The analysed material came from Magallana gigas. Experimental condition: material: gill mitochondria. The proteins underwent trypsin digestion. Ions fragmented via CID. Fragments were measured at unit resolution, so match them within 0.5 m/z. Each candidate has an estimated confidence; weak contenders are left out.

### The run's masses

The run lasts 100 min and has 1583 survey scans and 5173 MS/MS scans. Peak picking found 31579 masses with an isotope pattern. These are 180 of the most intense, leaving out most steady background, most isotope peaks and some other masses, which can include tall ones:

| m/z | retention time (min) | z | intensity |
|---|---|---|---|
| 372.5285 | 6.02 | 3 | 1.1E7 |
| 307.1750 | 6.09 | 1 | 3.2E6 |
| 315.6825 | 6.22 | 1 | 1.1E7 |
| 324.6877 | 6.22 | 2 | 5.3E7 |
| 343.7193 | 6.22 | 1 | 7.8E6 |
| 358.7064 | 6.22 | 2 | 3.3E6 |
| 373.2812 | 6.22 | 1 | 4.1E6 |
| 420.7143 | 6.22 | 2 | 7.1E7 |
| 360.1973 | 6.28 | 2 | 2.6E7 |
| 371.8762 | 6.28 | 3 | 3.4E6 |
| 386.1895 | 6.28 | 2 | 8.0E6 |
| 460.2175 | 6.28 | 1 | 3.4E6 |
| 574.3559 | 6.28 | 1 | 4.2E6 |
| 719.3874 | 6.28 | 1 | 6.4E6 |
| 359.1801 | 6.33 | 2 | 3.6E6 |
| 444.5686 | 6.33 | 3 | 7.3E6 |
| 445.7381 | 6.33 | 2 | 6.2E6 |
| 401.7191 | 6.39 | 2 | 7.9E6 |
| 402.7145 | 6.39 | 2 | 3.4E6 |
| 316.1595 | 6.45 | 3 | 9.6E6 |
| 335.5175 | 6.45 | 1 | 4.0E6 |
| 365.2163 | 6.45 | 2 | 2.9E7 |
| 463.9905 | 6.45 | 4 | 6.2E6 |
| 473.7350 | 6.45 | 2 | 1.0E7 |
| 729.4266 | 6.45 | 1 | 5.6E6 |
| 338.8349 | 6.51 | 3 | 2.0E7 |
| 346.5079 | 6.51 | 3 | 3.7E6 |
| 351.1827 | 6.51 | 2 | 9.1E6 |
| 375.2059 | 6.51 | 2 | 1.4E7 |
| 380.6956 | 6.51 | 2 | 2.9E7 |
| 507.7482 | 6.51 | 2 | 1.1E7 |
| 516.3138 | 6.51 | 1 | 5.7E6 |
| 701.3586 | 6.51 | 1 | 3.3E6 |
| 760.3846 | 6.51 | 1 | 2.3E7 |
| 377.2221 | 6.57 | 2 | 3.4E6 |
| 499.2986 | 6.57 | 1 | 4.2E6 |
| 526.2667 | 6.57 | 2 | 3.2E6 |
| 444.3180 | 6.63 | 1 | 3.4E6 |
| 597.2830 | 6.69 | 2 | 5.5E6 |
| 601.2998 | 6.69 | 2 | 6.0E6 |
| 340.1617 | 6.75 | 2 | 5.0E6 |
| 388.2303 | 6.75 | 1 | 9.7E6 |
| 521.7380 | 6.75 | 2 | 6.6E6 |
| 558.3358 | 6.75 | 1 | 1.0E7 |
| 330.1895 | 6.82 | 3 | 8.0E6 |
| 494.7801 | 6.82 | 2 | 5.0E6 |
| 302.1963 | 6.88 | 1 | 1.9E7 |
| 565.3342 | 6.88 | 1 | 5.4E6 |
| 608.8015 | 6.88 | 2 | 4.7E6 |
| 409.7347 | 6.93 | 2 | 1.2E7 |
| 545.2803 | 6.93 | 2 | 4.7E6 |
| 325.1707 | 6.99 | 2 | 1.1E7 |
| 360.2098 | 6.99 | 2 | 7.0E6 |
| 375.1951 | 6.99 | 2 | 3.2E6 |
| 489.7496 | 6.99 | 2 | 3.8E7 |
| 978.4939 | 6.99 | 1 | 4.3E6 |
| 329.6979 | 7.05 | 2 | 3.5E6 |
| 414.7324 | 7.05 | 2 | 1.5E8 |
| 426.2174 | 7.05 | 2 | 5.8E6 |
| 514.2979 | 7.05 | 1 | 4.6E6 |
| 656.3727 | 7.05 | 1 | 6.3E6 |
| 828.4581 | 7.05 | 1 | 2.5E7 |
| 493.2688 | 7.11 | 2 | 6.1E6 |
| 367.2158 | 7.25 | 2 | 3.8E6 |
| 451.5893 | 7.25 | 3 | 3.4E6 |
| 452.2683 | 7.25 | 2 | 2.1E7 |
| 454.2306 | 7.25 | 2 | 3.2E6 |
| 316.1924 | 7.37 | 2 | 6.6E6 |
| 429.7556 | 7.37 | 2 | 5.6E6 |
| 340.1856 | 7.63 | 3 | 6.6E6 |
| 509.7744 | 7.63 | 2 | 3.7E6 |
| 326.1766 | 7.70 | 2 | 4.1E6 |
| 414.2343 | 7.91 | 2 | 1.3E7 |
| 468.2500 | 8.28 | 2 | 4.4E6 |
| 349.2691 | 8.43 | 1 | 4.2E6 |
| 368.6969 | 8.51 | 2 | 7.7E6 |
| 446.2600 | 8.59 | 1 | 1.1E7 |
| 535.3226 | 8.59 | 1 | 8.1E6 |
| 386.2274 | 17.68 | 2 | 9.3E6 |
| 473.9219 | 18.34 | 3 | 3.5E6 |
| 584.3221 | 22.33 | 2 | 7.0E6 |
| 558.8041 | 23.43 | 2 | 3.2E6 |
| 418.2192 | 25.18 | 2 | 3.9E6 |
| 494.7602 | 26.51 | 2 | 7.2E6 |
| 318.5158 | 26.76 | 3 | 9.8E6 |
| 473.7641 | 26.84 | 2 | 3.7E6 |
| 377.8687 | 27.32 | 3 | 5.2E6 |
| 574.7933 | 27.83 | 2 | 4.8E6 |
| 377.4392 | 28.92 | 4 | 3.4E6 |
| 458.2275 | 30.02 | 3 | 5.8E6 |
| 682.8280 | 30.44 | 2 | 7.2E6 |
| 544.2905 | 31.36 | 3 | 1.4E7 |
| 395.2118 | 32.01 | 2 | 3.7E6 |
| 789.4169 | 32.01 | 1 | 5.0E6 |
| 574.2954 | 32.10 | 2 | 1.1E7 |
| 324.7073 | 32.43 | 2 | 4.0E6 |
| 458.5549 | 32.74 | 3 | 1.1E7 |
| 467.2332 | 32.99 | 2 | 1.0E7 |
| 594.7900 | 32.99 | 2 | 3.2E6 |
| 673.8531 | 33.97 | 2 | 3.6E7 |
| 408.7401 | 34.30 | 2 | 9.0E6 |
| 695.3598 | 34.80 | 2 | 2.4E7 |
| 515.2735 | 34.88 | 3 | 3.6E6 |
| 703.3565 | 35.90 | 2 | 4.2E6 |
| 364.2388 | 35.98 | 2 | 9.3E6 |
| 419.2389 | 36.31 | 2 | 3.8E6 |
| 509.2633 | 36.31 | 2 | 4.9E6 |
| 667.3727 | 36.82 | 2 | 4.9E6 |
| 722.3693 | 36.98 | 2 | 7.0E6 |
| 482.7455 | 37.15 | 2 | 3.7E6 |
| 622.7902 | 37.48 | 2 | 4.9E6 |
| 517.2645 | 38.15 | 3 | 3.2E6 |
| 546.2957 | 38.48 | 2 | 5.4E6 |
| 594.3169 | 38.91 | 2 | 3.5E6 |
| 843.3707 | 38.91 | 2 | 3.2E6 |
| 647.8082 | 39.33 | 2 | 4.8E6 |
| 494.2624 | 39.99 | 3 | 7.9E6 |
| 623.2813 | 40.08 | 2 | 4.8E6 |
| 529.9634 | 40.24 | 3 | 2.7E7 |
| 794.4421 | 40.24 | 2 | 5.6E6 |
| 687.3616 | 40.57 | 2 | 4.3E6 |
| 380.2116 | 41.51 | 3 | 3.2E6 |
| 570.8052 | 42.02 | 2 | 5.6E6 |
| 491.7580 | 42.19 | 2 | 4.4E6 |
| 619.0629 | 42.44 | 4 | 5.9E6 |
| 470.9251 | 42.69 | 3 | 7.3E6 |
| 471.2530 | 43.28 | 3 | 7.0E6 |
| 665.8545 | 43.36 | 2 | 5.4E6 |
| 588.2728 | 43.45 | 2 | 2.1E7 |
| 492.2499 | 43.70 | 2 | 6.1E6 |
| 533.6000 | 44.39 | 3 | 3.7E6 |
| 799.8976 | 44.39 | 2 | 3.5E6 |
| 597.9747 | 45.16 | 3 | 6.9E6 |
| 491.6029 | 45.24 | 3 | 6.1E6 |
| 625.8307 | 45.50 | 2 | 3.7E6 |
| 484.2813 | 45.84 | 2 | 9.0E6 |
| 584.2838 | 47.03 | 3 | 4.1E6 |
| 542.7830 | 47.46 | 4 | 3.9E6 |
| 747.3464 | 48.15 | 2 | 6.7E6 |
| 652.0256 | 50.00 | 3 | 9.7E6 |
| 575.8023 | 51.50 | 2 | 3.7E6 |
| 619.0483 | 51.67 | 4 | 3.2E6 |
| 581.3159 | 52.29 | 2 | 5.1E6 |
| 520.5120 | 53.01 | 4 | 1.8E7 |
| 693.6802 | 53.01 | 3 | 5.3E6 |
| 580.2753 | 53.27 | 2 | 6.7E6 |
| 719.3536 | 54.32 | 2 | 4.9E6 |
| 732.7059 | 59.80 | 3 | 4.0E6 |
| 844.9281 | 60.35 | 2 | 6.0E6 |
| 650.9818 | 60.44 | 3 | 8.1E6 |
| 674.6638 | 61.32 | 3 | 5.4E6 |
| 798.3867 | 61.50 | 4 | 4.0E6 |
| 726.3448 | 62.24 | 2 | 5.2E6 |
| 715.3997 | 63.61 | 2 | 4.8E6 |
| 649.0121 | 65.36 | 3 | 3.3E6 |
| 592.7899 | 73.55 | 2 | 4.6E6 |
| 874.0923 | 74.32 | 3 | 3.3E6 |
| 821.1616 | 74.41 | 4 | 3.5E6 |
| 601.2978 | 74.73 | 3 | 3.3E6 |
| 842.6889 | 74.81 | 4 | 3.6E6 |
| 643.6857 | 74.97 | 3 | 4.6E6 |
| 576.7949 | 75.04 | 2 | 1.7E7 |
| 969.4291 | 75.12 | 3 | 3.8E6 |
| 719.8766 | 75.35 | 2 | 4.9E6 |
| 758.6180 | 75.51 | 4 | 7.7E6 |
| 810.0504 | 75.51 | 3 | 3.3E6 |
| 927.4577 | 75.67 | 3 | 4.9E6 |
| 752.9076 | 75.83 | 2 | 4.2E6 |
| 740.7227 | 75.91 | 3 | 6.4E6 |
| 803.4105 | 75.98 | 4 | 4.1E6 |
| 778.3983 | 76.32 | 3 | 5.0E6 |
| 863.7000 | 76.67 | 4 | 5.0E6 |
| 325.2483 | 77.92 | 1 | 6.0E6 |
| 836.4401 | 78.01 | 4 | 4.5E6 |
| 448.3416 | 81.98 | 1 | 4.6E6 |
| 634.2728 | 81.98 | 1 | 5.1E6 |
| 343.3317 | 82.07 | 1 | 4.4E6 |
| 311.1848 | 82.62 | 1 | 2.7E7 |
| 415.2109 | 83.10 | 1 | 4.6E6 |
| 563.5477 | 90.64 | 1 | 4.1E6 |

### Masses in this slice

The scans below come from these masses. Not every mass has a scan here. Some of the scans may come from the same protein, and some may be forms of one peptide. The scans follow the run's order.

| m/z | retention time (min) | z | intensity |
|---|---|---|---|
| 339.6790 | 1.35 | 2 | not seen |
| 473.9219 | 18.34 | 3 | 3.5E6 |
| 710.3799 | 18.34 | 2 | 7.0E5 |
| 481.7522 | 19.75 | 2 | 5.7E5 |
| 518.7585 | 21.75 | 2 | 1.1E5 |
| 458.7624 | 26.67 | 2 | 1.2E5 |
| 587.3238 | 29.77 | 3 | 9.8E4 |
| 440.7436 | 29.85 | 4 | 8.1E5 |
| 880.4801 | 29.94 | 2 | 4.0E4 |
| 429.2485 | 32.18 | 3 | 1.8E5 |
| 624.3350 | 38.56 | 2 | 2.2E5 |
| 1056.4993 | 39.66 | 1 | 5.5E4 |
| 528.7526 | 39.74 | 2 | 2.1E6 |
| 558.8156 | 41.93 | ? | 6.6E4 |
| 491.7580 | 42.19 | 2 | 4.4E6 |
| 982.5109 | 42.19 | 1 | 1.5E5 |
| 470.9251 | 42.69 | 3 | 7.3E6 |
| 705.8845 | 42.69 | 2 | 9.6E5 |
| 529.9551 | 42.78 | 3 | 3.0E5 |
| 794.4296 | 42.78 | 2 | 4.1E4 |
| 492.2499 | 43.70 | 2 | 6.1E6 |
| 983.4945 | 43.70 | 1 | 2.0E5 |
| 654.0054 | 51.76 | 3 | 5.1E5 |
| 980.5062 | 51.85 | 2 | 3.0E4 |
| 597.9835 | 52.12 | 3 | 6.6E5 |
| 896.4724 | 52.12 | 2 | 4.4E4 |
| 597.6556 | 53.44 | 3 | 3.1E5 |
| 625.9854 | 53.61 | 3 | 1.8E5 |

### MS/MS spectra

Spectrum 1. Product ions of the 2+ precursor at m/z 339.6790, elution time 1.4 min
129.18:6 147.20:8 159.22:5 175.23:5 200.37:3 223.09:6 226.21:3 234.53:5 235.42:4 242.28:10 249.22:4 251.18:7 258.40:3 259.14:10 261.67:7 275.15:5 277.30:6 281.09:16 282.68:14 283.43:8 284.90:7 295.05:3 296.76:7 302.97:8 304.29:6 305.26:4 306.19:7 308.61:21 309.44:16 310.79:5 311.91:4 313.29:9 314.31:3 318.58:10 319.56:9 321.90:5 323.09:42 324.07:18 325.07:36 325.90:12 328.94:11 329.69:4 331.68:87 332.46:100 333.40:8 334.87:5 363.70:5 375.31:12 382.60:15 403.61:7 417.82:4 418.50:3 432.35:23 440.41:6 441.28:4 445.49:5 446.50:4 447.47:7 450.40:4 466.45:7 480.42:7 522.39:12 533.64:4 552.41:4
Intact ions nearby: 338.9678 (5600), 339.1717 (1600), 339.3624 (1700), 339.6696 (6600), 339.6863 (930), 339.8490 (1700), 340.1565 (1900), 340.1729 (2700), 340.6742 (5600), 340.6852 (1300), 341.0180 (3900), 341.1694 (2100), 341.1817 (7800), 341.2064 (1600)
Best candidate: no reliable match

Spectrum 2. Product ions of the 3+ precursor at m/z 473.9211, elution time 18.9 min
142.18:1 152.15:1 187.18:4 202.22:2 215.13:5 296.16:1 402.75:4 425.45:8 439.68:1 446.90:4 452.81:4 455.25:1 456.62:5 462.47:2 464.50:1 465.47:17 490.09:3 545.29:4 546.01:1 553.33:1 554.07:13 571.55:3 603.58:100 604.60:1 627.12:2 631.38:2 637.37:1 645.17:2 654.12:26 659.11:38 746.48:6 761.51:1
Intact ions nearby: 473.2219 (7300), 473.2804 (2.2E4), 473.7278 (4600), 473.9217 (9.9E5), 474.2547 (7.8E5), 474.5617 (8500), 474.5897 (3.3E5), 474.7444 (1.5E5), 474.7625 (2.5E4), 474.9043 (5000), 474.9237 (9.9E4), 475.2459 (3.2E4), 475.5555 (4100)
Best candidate: LTVQEGGM(+15.99)KELAK (99%)
From: Phosphate carrier protein, mitochondrial (CGI_10012871, K1QYT5, Magallana gigas)
Identified fragments:
ion	m/z
a(2)	187.18
b(2)	215.13
y(11)+++	402.75
y(8)++	425.45
y(9)++	490.09
y(10)++	554.07
y(11)++	603.58
y(12)++	654.12

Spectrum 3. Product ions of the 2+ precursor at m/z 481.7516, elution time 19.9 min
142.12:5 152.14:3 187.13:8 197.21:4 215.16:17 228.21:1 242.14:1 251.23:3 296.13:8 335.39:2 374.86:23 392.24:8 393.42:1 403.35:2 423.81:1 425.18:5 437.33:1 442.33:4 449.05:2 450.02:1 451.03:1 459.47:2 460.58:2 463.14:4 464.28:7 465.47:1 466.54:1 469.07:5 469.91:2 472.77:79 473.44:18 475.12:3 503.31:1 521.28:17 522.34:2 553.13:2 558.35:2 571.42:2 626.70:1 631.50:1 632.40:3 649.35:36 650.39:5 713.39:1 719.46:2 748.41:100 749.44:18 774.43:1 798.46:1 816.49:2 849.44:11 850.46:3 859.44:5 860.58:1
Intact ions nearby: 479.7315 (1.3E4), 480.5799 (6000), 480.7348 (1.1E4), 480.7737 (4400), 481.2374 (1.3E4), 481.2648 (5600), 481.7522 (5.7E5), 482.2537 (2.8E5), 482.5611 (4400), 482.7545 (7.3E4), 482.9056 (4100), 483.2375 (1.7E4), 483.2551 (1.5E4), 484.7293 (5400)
Best candidate: LTVQEGGMK (99%)
From: Phosphate carrier protein, mitochondrial (CGI_10012871, K1QYT5, Magallana gigas)
Identified fragments:
ion	m/z
a(2)	187.13
b(2)-H2O	197.21
b(2)	215.16
b(3)-H2O	296.13
y(7)++	374.86
y(4)	392.24
y(4) 13C	393.42
b(4)	442.33
p-H2O++	472.77
y(5)	521.28
y(5) 13C	522.34
y(6)-NH3	632.40
y(6)	649.35
y(6) 13C	650.39
y(7)	748.41
y(7) 13C	749.44
b(8)	816.49
y(8)	849.44
y(8) 13C	850.46

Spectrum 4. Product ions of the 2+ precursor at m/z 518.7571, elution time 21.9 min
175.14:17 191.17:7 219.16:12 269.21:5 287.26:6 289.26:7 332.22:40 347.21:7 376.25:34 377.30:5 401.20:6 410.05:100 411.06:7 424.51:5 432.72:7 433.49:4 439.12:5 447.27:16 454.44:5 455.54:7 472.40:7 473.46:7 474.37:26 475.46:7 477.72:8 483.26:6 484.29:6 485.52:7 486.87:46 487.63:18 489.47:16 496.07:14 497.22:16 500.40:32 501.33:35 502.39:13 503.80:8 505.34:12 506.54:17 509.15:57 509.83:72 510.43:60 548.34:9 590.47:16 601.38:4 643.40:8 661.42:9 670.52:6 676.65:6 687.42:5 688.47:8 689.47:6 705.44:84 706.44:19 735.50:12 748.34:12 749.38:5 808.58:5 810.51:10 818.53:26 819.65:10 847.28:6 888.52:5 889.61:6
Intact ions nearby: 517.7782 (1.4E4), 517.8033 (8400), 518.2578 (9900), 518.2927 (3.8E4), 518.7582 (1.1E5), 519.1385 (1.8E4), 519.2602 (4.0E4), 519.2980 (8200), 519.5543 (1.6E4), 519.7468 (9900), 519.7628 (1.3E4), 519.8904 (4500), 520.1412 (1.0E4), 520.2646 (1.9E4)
Best candidate: M(+15.99)AIDTISNR (99%)
From: Apolipophorin (A0A8W8JX74, Magallana gigas)
Identified fragments:
ion	m/z
y(1)	175.14
a(2)	191.17
b(2)	219.16
y(2)	289.26
b(3)	332.22
y(3)	376.25
y(3) 13C	377.30
y(7)++	410.05
b(4)	447.27
y(4)-NH3	472.40
y(4)	489.47
p-H2O++	509.83
b(5)	548.34
y(5)	590.47
b(6)-H2O	643.40
b(6)	661.42
y(6)-H2O	687.42
y(6)-NH3	688.47
y(6)	705.44
y(6) 13C	706.44
b(7)	748.34
b(7) 13C	749.38
y(7)	818.53
y(7) 13C	819.65
y(8)	889.61

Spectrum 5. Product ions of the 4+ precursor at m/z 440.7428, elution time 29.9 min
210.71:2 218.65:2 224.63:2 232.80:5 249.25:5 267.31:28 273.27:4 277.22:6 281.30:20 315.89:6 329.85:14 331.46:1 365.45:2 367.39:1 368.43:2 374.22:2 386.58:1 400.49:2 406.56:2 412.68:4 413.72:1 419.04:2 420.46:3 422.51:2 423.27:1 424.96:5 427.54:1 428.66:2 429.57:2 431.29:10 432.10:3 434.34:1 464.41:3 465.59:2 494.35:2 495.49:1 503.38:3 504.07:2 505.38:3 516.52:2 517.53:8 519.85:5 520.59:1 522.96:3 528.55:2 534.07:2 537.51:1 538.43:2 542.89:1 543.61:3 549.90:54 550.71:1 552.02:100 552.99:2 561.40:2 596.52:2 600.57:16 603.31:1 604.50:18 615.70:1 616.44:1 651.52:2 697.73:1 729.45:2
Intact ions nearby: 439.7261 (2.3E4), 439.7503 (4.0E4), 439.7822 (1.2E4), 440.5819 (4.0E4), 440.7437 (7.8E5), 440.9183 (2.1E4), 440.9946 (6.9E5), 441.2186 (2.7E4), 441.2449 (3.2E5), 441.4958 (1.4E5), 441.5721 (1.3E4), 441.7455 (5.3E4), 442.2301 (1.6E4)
Best candidate: LPRPPPPEM(+15.99)PESLKR (99%)
From: Phosphate carrier protein, mitochondrial (CGI_10012871, K1QYT5, Magallana gigas)
Identified fragments:
ion	m/z
b(5)++	281.30
b(6)++	329.85
b(4)	464.41
b(9)++	516.52
y(14)+++	549.90
y(9)++	552.02
y(10)++	600.57

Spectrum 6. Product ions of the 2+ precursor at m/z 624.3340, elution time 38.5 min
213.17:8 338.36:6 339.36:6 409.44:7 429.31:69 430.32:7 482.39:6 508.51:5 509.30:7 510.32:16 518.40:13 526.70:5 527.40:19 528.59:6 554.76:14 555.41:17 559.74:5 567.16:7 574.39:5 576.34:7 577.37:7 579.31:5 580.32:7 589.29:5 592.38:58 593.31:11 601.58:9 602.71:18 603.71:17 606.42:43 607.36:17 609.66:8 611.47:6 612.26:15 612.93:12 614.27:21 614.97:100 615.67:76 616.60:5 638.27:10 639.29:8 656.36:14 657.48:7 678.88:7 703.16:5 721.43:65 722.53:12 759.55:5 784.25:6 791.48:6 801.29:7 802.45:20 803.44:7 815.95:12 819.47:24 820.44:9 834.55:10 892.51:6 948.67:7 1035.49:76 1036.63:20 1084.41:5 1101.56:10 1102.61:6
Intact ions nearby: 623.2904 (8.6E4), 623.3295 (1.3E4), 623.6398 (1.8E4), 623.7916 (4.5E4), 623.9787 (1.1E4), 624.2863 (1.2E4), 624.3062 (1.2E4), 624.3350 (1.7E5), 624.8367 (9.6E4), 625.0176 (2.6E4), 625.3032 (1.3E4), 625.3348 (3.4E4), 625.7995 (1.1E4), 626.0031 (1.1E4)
Best candidate: VISNLEYPGQK (99%)
From: Apolipophorin (A0A8W8JX74, Magallana gigas)
Identified fragments:
ion	m/z
b(2)	213.17
y(4)	429.31
y(4) 13C	430.32
b(5)-NH3	510.32
y(9)++	518.40
b(5)	527.40
b(5) 13C	528.59
y(5)-H2O	574.39
y(5)	592.38
y(5) 13C	593.31
p-H2O++	614.97
b(6)	656.36
b(6) 13C	657.48
y(6)	721.43
y(6) 13C	722.53
a(7)	791.48
b(7)-NH3	802.45
b(7)-NH3 13C	803.44
b(7)	819.47
b(7) 13C	820.44
y(7)	834.55
y(8)	948.67
y(9)	1035.49
y(9) 13C	1036.63
b(10)	1101.56
b(10) 13C	1102.61

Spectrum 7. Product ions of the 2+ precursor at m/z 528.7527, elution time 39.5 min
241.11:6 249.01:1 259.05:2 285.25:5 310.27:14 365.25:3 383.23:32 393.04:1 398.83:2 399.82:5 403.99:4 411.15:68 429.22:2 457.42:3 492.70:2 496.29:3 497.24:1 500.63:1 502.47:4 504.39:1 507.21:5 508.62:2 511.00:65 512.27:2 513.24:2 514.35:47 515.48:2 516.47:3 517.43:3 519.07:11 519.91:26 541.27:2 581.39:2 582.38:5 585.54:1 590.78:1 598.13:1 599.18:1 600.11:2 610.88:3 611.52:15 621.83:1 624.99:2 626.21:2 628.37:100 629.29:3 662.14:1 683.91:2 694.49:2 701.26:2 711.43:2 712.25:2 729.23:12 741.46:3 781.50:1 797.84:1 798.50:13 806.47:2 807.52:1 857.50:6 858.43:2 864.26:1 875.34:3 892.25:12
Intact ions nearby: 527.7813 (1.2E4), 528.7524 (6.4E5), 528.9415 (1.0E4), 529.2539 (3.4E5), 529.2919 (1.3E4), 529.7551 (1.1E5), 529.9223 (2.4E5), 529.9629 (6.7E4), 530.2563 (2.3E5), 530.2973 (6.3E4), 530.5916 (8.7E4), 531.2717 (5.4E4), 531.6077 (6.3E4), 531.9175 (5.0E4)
Best candidate: EEGINGFYK (99%)
From: Phosphate carrier protein, mitochondrial (CGI_10012871, K1QYT5, Magallana gigas)
Identified fragments:
ion	m/z
b(2)-H2O	241.11
b(2)	259.05
y(2)	310.27
y(7)++	399.82
y(3)	457.42
y(4)-H2O	496.29
y(4)	514.35
y(4) 13C	515.48
p-H2O++	519.91
b(6)-H2O	582.38
y(5)	628.37
y(5) 13C	629.29
y(6)	741.46
y(7)	798.50

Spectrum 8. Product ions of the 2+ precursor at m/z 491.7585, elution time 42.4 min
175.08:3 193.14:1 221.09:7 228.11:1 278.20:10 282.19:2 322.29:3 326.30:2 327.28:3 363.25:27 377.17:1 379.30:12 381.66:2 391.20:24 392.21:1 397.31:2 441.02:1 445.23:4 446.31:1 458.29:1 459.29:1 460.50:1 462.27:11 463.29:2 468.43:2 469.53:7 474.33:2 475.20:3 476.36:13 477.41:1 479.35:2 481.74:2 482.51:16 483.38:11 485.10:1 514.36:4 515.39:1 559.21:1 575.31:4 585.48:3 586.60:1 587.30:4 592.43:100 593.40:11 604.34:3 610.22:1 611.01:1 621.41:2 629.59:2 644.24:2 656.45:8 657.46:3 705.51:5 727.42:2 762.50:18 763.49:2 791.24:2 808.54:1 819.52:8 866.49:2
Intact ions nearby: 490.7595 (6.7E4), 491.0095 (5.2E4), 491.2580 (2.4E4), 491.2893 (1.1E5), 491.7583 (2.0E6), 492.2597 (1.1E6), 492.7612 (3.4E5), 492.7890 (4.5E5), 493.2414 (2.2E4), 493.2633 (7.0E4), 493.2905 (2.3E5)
Best candidate: YGGIVNGFR (99%)
From: Phosphate carrier protein, mitochondrial (CGI_10012871, K1QYT5, Magallana gigas)
Identified fragments:
ion	m/z
y(1)	175.08
b(2)	221.09
b(3)	278.20
y(2)	322.29
a(4)	363.25
y(3)	379.30
b(4)	391.20
b(4) 13C	392.21
a(5)	462.27
y(4)-NH3	476.36
y(4)-NH3 13C	477.41
y(5)-NH3	575.31
b(6)-NH3	587.30
y(5)	592.43
y(5) 13C	593.40
b(6)	604.34
y(6)	705.51
y(7)	762.50
y(7) 13C	763.49
y(8)	819.52

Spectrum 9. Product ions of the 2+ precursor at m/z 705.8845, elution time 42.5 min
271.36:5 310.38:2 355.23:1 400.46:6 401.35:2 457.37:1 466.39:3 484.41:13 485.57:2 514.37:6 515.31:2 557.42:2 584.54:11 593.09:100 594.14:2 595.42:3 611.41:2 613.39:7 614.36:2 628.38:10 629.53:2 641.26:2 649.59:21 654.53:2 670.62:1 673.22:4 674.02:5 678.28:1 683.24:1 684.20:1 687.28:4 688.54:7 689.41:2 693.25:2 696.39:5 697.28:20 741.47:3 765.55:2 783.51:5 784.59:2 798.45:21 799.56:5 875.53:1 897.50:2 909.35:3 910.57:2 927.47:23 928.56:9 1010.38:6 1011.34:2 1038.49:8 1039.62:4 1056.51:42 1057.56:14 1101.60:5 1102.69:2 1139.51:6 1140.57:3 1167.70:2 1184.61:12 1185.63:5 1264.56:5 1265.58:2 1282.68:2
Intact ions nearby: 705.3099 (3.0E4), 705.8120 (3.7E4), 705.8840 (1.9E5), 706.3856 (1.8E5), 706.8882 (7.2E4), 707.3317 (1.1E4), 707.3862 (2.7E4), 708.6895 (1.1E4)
Compared with scan 7, this peptide measures about 354.26 Da heavier. The peaks in common include scan 7's y(2), y(4), y(5), y(6) and y(7). Shifted by that mass: that scan's b(2) to 613.39 (b(5) here).
Best candidate: ILKEEGINGFYK (99%)
From: Phosphate carrier protein, mitochondrial (CGI_10012871, K1QYT5, Magallana gigas)
Identified fragments:
ion	m/z
y(2)	310.38
b(4)-H2O	466.39
b(4)	484.41
b(4) 13C	485.57
y(4)	514.37
y(4) 13C	515.31
y(10)++	593.09
b(5)-H2O	595.42
b(5)	613.39
b(5) 13C	614.36
y(5)	628.38
y(5) 13C	629.53
y(11)++	649.59
y(6)	741.47
b(7)	783.51
b(7) 13C	784.59
y(7)	798.45
y(7) 13C	799.56
b(8)	897.50
y(8)	927.47
y(8) 13C	928.56
y(9)-H2O	1038.49
y(9)-H2O 13C	1039.62
y(9)	1056.51
y(9) 13C	1057.56
b(10)	1101.60
b(10) 13C	1102.69
y(10)	1184.61
y(10) 13C	1185.63
b(11)	1264.56
b(11) 13C	1265.58

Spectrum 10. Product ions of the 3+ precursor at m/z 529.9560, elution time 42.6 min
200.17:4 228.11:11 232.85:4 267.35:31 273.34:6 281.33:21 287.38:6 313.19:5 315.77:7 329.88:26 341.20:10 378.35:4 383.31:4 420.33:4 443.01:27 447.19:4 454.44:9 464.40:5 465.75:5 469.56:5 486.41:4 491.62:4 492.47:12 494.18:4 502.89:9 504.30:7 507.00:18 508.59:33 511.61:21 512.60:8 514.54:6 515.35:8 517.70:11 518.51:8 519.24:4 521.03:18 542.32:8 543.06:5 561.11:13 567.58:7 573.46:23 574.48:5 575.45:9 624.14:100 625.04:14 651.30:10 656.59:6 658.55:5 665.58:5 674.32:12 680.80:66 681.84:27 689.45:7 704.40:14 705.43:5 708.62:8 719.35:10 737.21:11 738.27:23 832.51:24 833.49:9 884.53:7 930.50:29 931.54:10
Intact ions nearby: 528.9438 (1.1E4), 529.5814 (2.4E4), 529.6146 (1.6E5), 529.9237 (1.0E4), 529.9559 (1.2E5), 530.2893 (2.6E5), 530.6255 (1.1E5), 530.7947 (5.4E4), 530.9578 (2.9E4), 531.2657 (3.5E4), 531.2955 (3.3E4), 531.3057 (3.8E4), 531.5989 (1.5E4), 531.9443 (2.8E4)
Relative to scan 5, this peptide measures about 172.10 Da lighter. Shared peaks include scan 5's b(4), b(5)++ and b(6)++. Shifted by that mass, divided by the ion's charge: that scan's y(9)++ to 465.75 (y(8)++ here), y(10)++ to 514.54 (y(9)++ here), y(14)+++ to 492.47 (y(13)+++ here).
Best candidate: LPRPPPPEMPESLK (99%)
From: Phosphate carrier protein, mitochondrial (CGI_10012871, K1QYT5, Magallana gigas)
Identified fragments:
ion	m/z
b(4)++	232.85
b(5)++	281.33
y(5)++	287.38
b(6)++	329.88
b(7)++	378.35
b(8)++	443.01
b(4)	464.40
y(8)++	465.75
y(13)+++	492.47
b(9)++	508.59
y(9)++	514.54
y(5)	573.46
y(5) 13C	574.48
b(6)	658.55
y(12)++	689.45
y(6)	704.40
y(6) 13C	705.43
y(13)++	738.27
b(8)	884.53
y(8)	930.50
y(8) 13C	931.54

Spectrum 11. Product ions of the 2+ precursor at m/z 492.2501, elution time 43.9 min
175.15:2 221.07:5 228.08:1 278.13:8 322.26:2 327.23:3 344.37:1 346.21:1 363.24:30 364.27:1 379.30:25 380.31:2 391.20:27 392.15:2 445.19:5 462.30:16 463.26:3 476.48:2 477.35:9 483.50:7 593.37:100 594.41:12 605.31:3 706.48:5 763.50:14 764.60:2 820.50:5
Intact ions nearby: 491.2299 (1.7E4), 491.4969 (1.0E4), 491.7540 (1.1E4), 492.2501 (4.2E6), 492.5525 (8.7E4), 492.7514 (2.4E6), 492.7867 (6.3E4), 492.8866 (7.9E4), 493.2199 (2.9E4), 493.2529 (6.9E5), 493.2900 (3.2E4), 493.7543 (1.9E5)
Compared with scan 8, the neutral mass is about 0.98 Da heavier. The peaks in common include that scan's b(2), b(3), b(4), y(1), y(2) and y(3).
Best candidate: YGGIVN(+0.98)GFR (98%)
From: Phosphate carrier protein, mitochondrial (CGI_10012871, K1QYT5, Magallana gigas)
Identified fragments:
ion	m/z
y(1)	175.15
b(2)	221.07
b(3)	278.13
y(2)	322.26
a(4)	363.24
y(3)	379.30
y(3) 13C	380.31
b(4)	391.20
b(4) 13C	392.15
a(5)	462.30
y(4)-NH3	477.35
p-H2O++	483.50
y(5)	593.37
y(5) 13C	594.41
b(6)	605.31
y(6)	706.48
y(7)	763.50
y(7) 13C	764.60
y(8)	820.50

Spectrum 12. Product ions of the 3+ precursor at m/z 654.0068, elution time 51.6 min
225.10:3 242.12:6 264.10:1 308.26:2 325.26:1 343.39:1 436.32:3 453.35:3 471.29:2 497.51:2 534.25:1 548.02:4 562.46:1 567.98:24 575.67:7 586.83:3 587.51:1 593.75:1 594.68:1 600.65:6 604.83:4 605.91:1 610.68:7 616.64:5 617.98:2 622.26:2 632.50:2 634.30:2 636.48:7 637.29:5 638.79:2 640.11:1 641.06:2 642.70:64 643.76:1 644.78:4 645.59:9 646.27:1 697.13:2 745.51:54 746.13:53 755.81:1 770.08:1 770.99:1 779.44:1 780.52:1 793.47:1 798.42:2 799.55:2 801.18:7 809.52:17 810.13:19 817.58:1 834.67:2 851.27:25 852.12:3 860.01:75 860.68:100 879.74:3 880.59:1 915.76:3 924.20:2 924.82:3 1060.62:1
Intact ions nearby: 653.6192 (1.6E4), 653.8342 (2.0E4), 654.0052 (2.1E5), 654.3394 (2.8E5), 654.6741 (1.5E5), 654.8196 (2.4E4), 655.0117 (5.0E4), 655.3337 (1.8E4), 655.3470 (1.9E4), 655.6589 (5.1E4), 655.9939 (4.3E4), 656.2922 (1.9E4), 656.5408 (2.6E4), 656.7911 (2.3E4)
Best candidate: IQTQPGWSSTLREGFPR (99%)
From: Phosphate carrier protein, mitochondrial (CGI_10012871, K1QYT5, Magallana gigas)
Identified fragments:
ion	m/z
b(5)	567.98
y(13)++	745.51
y(14)++	809.52
y(15)-NH3++ or y(15)-H2O++	851.27
y(15)++	860.01

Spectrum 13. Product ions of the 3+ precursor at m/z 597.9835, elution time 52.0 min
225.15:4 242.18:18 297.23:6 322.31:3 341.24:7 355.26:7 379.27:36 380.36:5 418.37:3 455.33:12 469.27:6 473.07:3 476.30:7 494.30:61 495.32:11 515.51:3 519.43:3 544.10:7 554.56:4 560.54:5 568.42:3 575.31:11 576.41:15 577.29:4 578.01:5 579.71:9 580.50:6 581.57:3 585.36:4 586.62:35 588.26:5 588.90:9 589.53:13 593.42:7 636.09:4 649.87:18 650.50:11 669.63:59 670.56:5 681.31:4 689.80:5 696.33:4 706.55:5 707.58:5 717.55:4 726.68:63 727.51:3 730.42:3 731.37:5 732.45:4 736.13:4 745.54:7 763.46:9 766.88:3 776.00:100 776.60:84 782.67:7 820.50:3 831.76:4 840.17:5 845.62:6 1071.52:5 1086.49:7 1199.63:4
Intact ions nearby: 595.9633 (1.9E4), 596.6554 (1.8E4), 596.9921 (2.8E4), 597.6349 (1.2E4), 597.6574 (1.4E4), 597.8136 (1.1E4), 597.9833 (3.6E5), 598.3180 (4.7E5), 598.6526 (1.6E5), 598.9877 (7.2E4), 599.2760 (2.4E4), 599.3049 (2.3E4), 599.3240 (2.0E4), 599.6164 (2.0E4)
Relative to scan 11, the neutral mass is about 808.44 Da heavier. The peaks in common include that scan's y(2), y(3), y(5), y(6), y(7) and y(8). Shifted by that mass: that scan's b(4) to 1199.63 (b(11) here).
Best candidate: IQVNPEKYGGIVN(+0.98)GFR (99%)
From: Phosphate carrier protein, mitochondrial (CGI_10012871, K1QYT5, Magallana gigas)
Identified fragments:
ion	m/z
b(2)-NH3	225.15
b(2)	242.18
y(5)++	297.23
y(2)	322.31
b(3)	341.24
y(3)	379.27
y(3) 13C	380.36
b(4)	455.33
y(4)-H2O	476.30
y(4)	494.30
y(4) 13C	495.32
b(9)++	515.51
y(5)-H2O	575.31
y(5)-NH3	576.41
y(5)-NH3 13C	577.29
y(5)	593.42
b(12)++	649.87
y(12)++	669.63
b(6)	681.31
y(6)	706.55
b(13)++	707.58
y(13)++	726.68
b(14)++	736.13
y(7)	763.46
y(14)++	776.00
y(8)	820.50
y(15)++	840.17
b(11)	1199.63

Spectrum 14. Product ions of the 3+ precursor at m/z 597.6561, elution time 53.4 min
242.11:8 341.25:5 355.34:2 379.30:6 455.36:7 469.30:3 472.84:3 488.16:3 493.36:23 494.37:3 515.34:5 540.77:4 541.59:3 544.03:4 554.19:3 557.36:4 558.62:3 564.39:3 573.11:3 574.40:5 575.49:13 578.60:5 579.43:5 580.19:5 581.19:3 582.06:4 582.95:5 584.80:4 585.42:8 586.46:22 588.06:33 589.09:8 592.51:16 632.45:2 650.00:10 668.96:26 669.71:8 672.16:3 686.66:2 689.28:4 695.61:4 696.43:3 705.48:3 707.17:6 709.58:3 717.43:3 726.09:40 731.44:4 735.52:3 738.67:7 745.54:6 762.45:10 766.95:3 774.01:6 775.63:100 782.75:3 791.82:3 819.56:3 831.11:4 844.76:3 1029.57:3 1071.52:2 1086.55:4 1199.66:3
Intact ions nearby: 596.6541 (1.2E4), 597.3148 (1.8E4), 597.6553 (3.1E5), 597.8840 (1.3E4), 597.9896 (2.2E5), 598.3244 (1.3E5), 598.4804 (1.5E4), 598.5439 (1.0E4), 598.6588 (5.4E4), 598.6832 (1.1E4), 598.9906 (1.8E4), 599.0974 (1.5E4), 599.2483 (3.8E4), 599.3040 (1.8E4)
Against scan 13, this peptide measures about 0.98 Da lighter. Shared peaks include that scan's b(2), b(3), b(4), b(9)++, b(11), b(12)++, y(3) and y(14)++.
Best candidate: IQVNPEKYGGIVNGFR (99%)
From: Phosphate carrier protein, mitochondrial (CGI_10012871, K1QYT5, Magallana gigas)
Identified fragments:
ion	m/z
b(2)	242.11
b(3)	341.25
y(3)	379.30
b(4)	455.36
y(4)	493.36
y(4) 13C	494.37
b(9)++	515.34
b(10)++	544.03
y(5)-H2O	574.40
y(5)-NH3	575.49
y(5)	592.51
b(12)++	650.00
y(12)++	668.96
y(6)	705.48
y(13)++	726.09
b(14)++	735.52
y(7)	762.45
y(14)++	775.63
y(8)	819.56
b(9)	1029.57
b(10)	1086.55
b(11)	1199.66

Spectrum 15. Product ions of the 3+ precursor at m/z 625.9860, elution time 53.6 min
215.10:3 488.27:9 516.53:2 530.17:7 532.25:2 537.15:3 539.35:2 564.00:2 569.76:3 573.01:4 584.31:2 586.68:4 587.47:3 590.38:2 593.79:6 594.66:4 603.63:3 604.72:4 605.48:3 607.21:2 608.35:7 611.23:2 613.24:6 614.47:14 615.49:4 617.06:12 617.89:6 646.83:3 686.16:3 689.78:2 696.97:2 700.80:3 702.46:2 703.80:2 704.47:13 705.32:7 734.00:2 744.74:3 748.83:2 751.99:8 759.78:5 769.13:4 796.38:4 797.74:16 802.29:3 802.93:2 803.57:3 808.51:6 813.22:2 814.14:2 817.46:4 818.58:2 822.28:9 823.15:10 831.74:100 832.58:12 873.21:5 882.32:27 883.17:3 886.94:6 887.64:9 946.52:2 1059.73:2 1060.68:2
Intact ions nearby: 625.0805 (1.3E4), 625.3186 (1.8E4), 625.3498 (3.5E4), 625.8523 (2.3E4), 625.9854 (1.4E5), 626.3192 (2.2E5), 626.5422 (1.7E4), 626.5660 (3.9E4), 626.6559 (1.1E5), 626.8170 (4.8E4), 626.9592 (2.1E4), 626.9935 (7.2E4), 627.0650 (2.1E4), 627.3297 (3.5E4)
Best candidate: ITGSFTHSDILNNIESK (99%)
From: Apolipophorin (A0A8W8JX74, Magallana gigas)
Identified fragments:
ion	m/z
b(2)	215.10
b(5)-H2O	488.27
y(5)	590.38
y(6)	704.47
y(6) 13C	705.32
y(7)	817.46
y(7) 13C	818.58
b(15)++	822.28
y(15)++	831.74
y(16)++	882.32
b(9)	946.52
b(10)	1059.73

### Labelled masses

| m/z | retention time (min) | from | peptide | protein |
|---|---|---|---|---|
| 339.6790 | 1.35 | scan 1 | unknown | - |
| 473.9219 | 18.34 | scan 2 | LTVQEGGM(+15.99)KELAK | Phosphate carrier protein, mitochondrial (K1QYT5) |
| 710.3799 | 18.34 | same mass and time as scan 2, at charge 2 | LTVQEGGM(+15.99)KELAK | Phosphate carrier protein, mitochondrial (K1QYT5) |
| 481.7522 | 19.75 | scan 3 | LTVQEGGMK | Phosphate carrier protein, mitochondrial (K1QYT5) |
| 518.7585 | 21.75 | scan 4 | M(+15.99)AIDTISNR | Apolipophorin (A0A8W8JX74) |
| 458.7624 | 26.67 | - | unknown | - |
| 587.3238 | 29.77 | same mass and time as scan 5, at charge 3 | LPRPPPPEM(+15.99)PESLKR | Phosphate carrier protein, mitochondrial (K1QYT5) |
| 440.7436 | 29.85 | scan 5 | LPRPPPPEM(+15.99)PESLKR | Phosphate carrier protein, mitochondrial (K1QYT5) |
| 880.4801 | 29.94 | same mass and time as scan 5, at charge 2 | LPRPPPPEM(+15.99)PESLKR | Phosphate carrier protein, mitochondrial (K1QYT5) |
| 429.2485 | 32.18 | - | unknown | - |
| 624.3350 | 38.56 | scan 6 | VISNLEYPGQK | Apolipophorin (A0A8W8JX74) |
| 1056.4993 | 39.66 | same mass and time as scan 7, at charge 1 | EEGINGFYK | Phosphate carrier protein, mitochondrial (K1QYT5) |
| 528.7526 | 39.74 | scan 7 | EEGINGFYK | Phosphate carrier protein, mitochondrial (K1QYT5) |
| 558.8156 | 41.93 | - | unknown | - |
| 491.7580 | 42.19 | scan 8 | YGGIVNGFR | Phosphate carrier protein, mitochondrial (K1QYT5) |
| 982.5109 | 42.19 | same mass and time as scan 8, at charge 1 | YGGIVNGFR | Phosphate carrier protein, mitochondrial (K1QYT5) |
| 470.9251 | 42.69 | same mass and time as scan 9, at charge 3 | ILKEEGINGFYK | Phosphate carrier protein, mitochondrial (K1QYT5) |
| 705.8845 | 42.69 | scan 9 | ILKEEGINGFYK | Phosphate carrier protein, mitochondrial (K1QYT5) |
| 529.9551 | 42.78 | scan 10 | LPRPPPPEMPESLK | Phosphate carrier protein, mitochondrial (K1QYT5) |
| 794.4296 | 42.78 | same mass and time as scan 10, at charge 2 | LPRPPPPEMPESLK | Phosphate carrier protein, mitochondrial (K1QYT5) |
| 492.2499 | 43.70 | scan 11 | YGGIVN(+0.98)GFR | Phosphate carrier protein, mitochondrial (K1QYT5) |
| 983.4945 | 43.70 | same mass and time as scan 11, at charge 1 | YGGIVN(+0.98)GFR | Phosphate carrier protein, mitochondrial (K1QYT5) |
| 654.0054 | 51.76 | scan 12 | IQTQPGWSSTLREGFPR | Phosphate carrier protein, mitochondrial (K1QYT5) |
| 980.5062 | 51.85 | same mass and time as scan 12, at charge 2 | IQTQPGWSSTLREGFPR | Phosphate carrier protein, mitochondrial (K1QYT5) |
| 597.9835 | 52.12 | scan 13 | IQVNPEKYGGIVN(+0.98)GFR | Phosphate carrier protein, mitochondrial (K1QYT5) |
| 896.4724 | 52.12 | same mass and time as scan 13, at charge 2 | IQVNPEKYGGIVN(+0.98)GFR | Phosphate carrier protein, mitochondrial (K1QYT5) |
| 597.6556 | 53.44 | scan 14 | IQVNPEKYGGIVNGFR | Phosphate carrier protein, mitochondrial (K1QYT5) |
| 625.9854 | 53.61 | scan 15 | ITGSFTHSDILNNIESK | Apolipophorin (A0A8W8JX74) |

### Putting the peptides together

- Scans 2, 3, 5, 7, 8, 9, 10, 11, 12, 13 and 14: 9 peptides of Phosphate carrier protein, mitochondrial (CGI_10012871, K1QYT5, Magallana gigas). These scans cover residues 234-262, 331-359 and 483-497 of its 503 residues.
- Scans 4, 6 and 15: 3 peptides of Apolipophorin (A0A8W8JX74, Magallana gigas). These scans cover residues 1549-1559, 2890-2906 and 5310-5318 of its 5392 residues.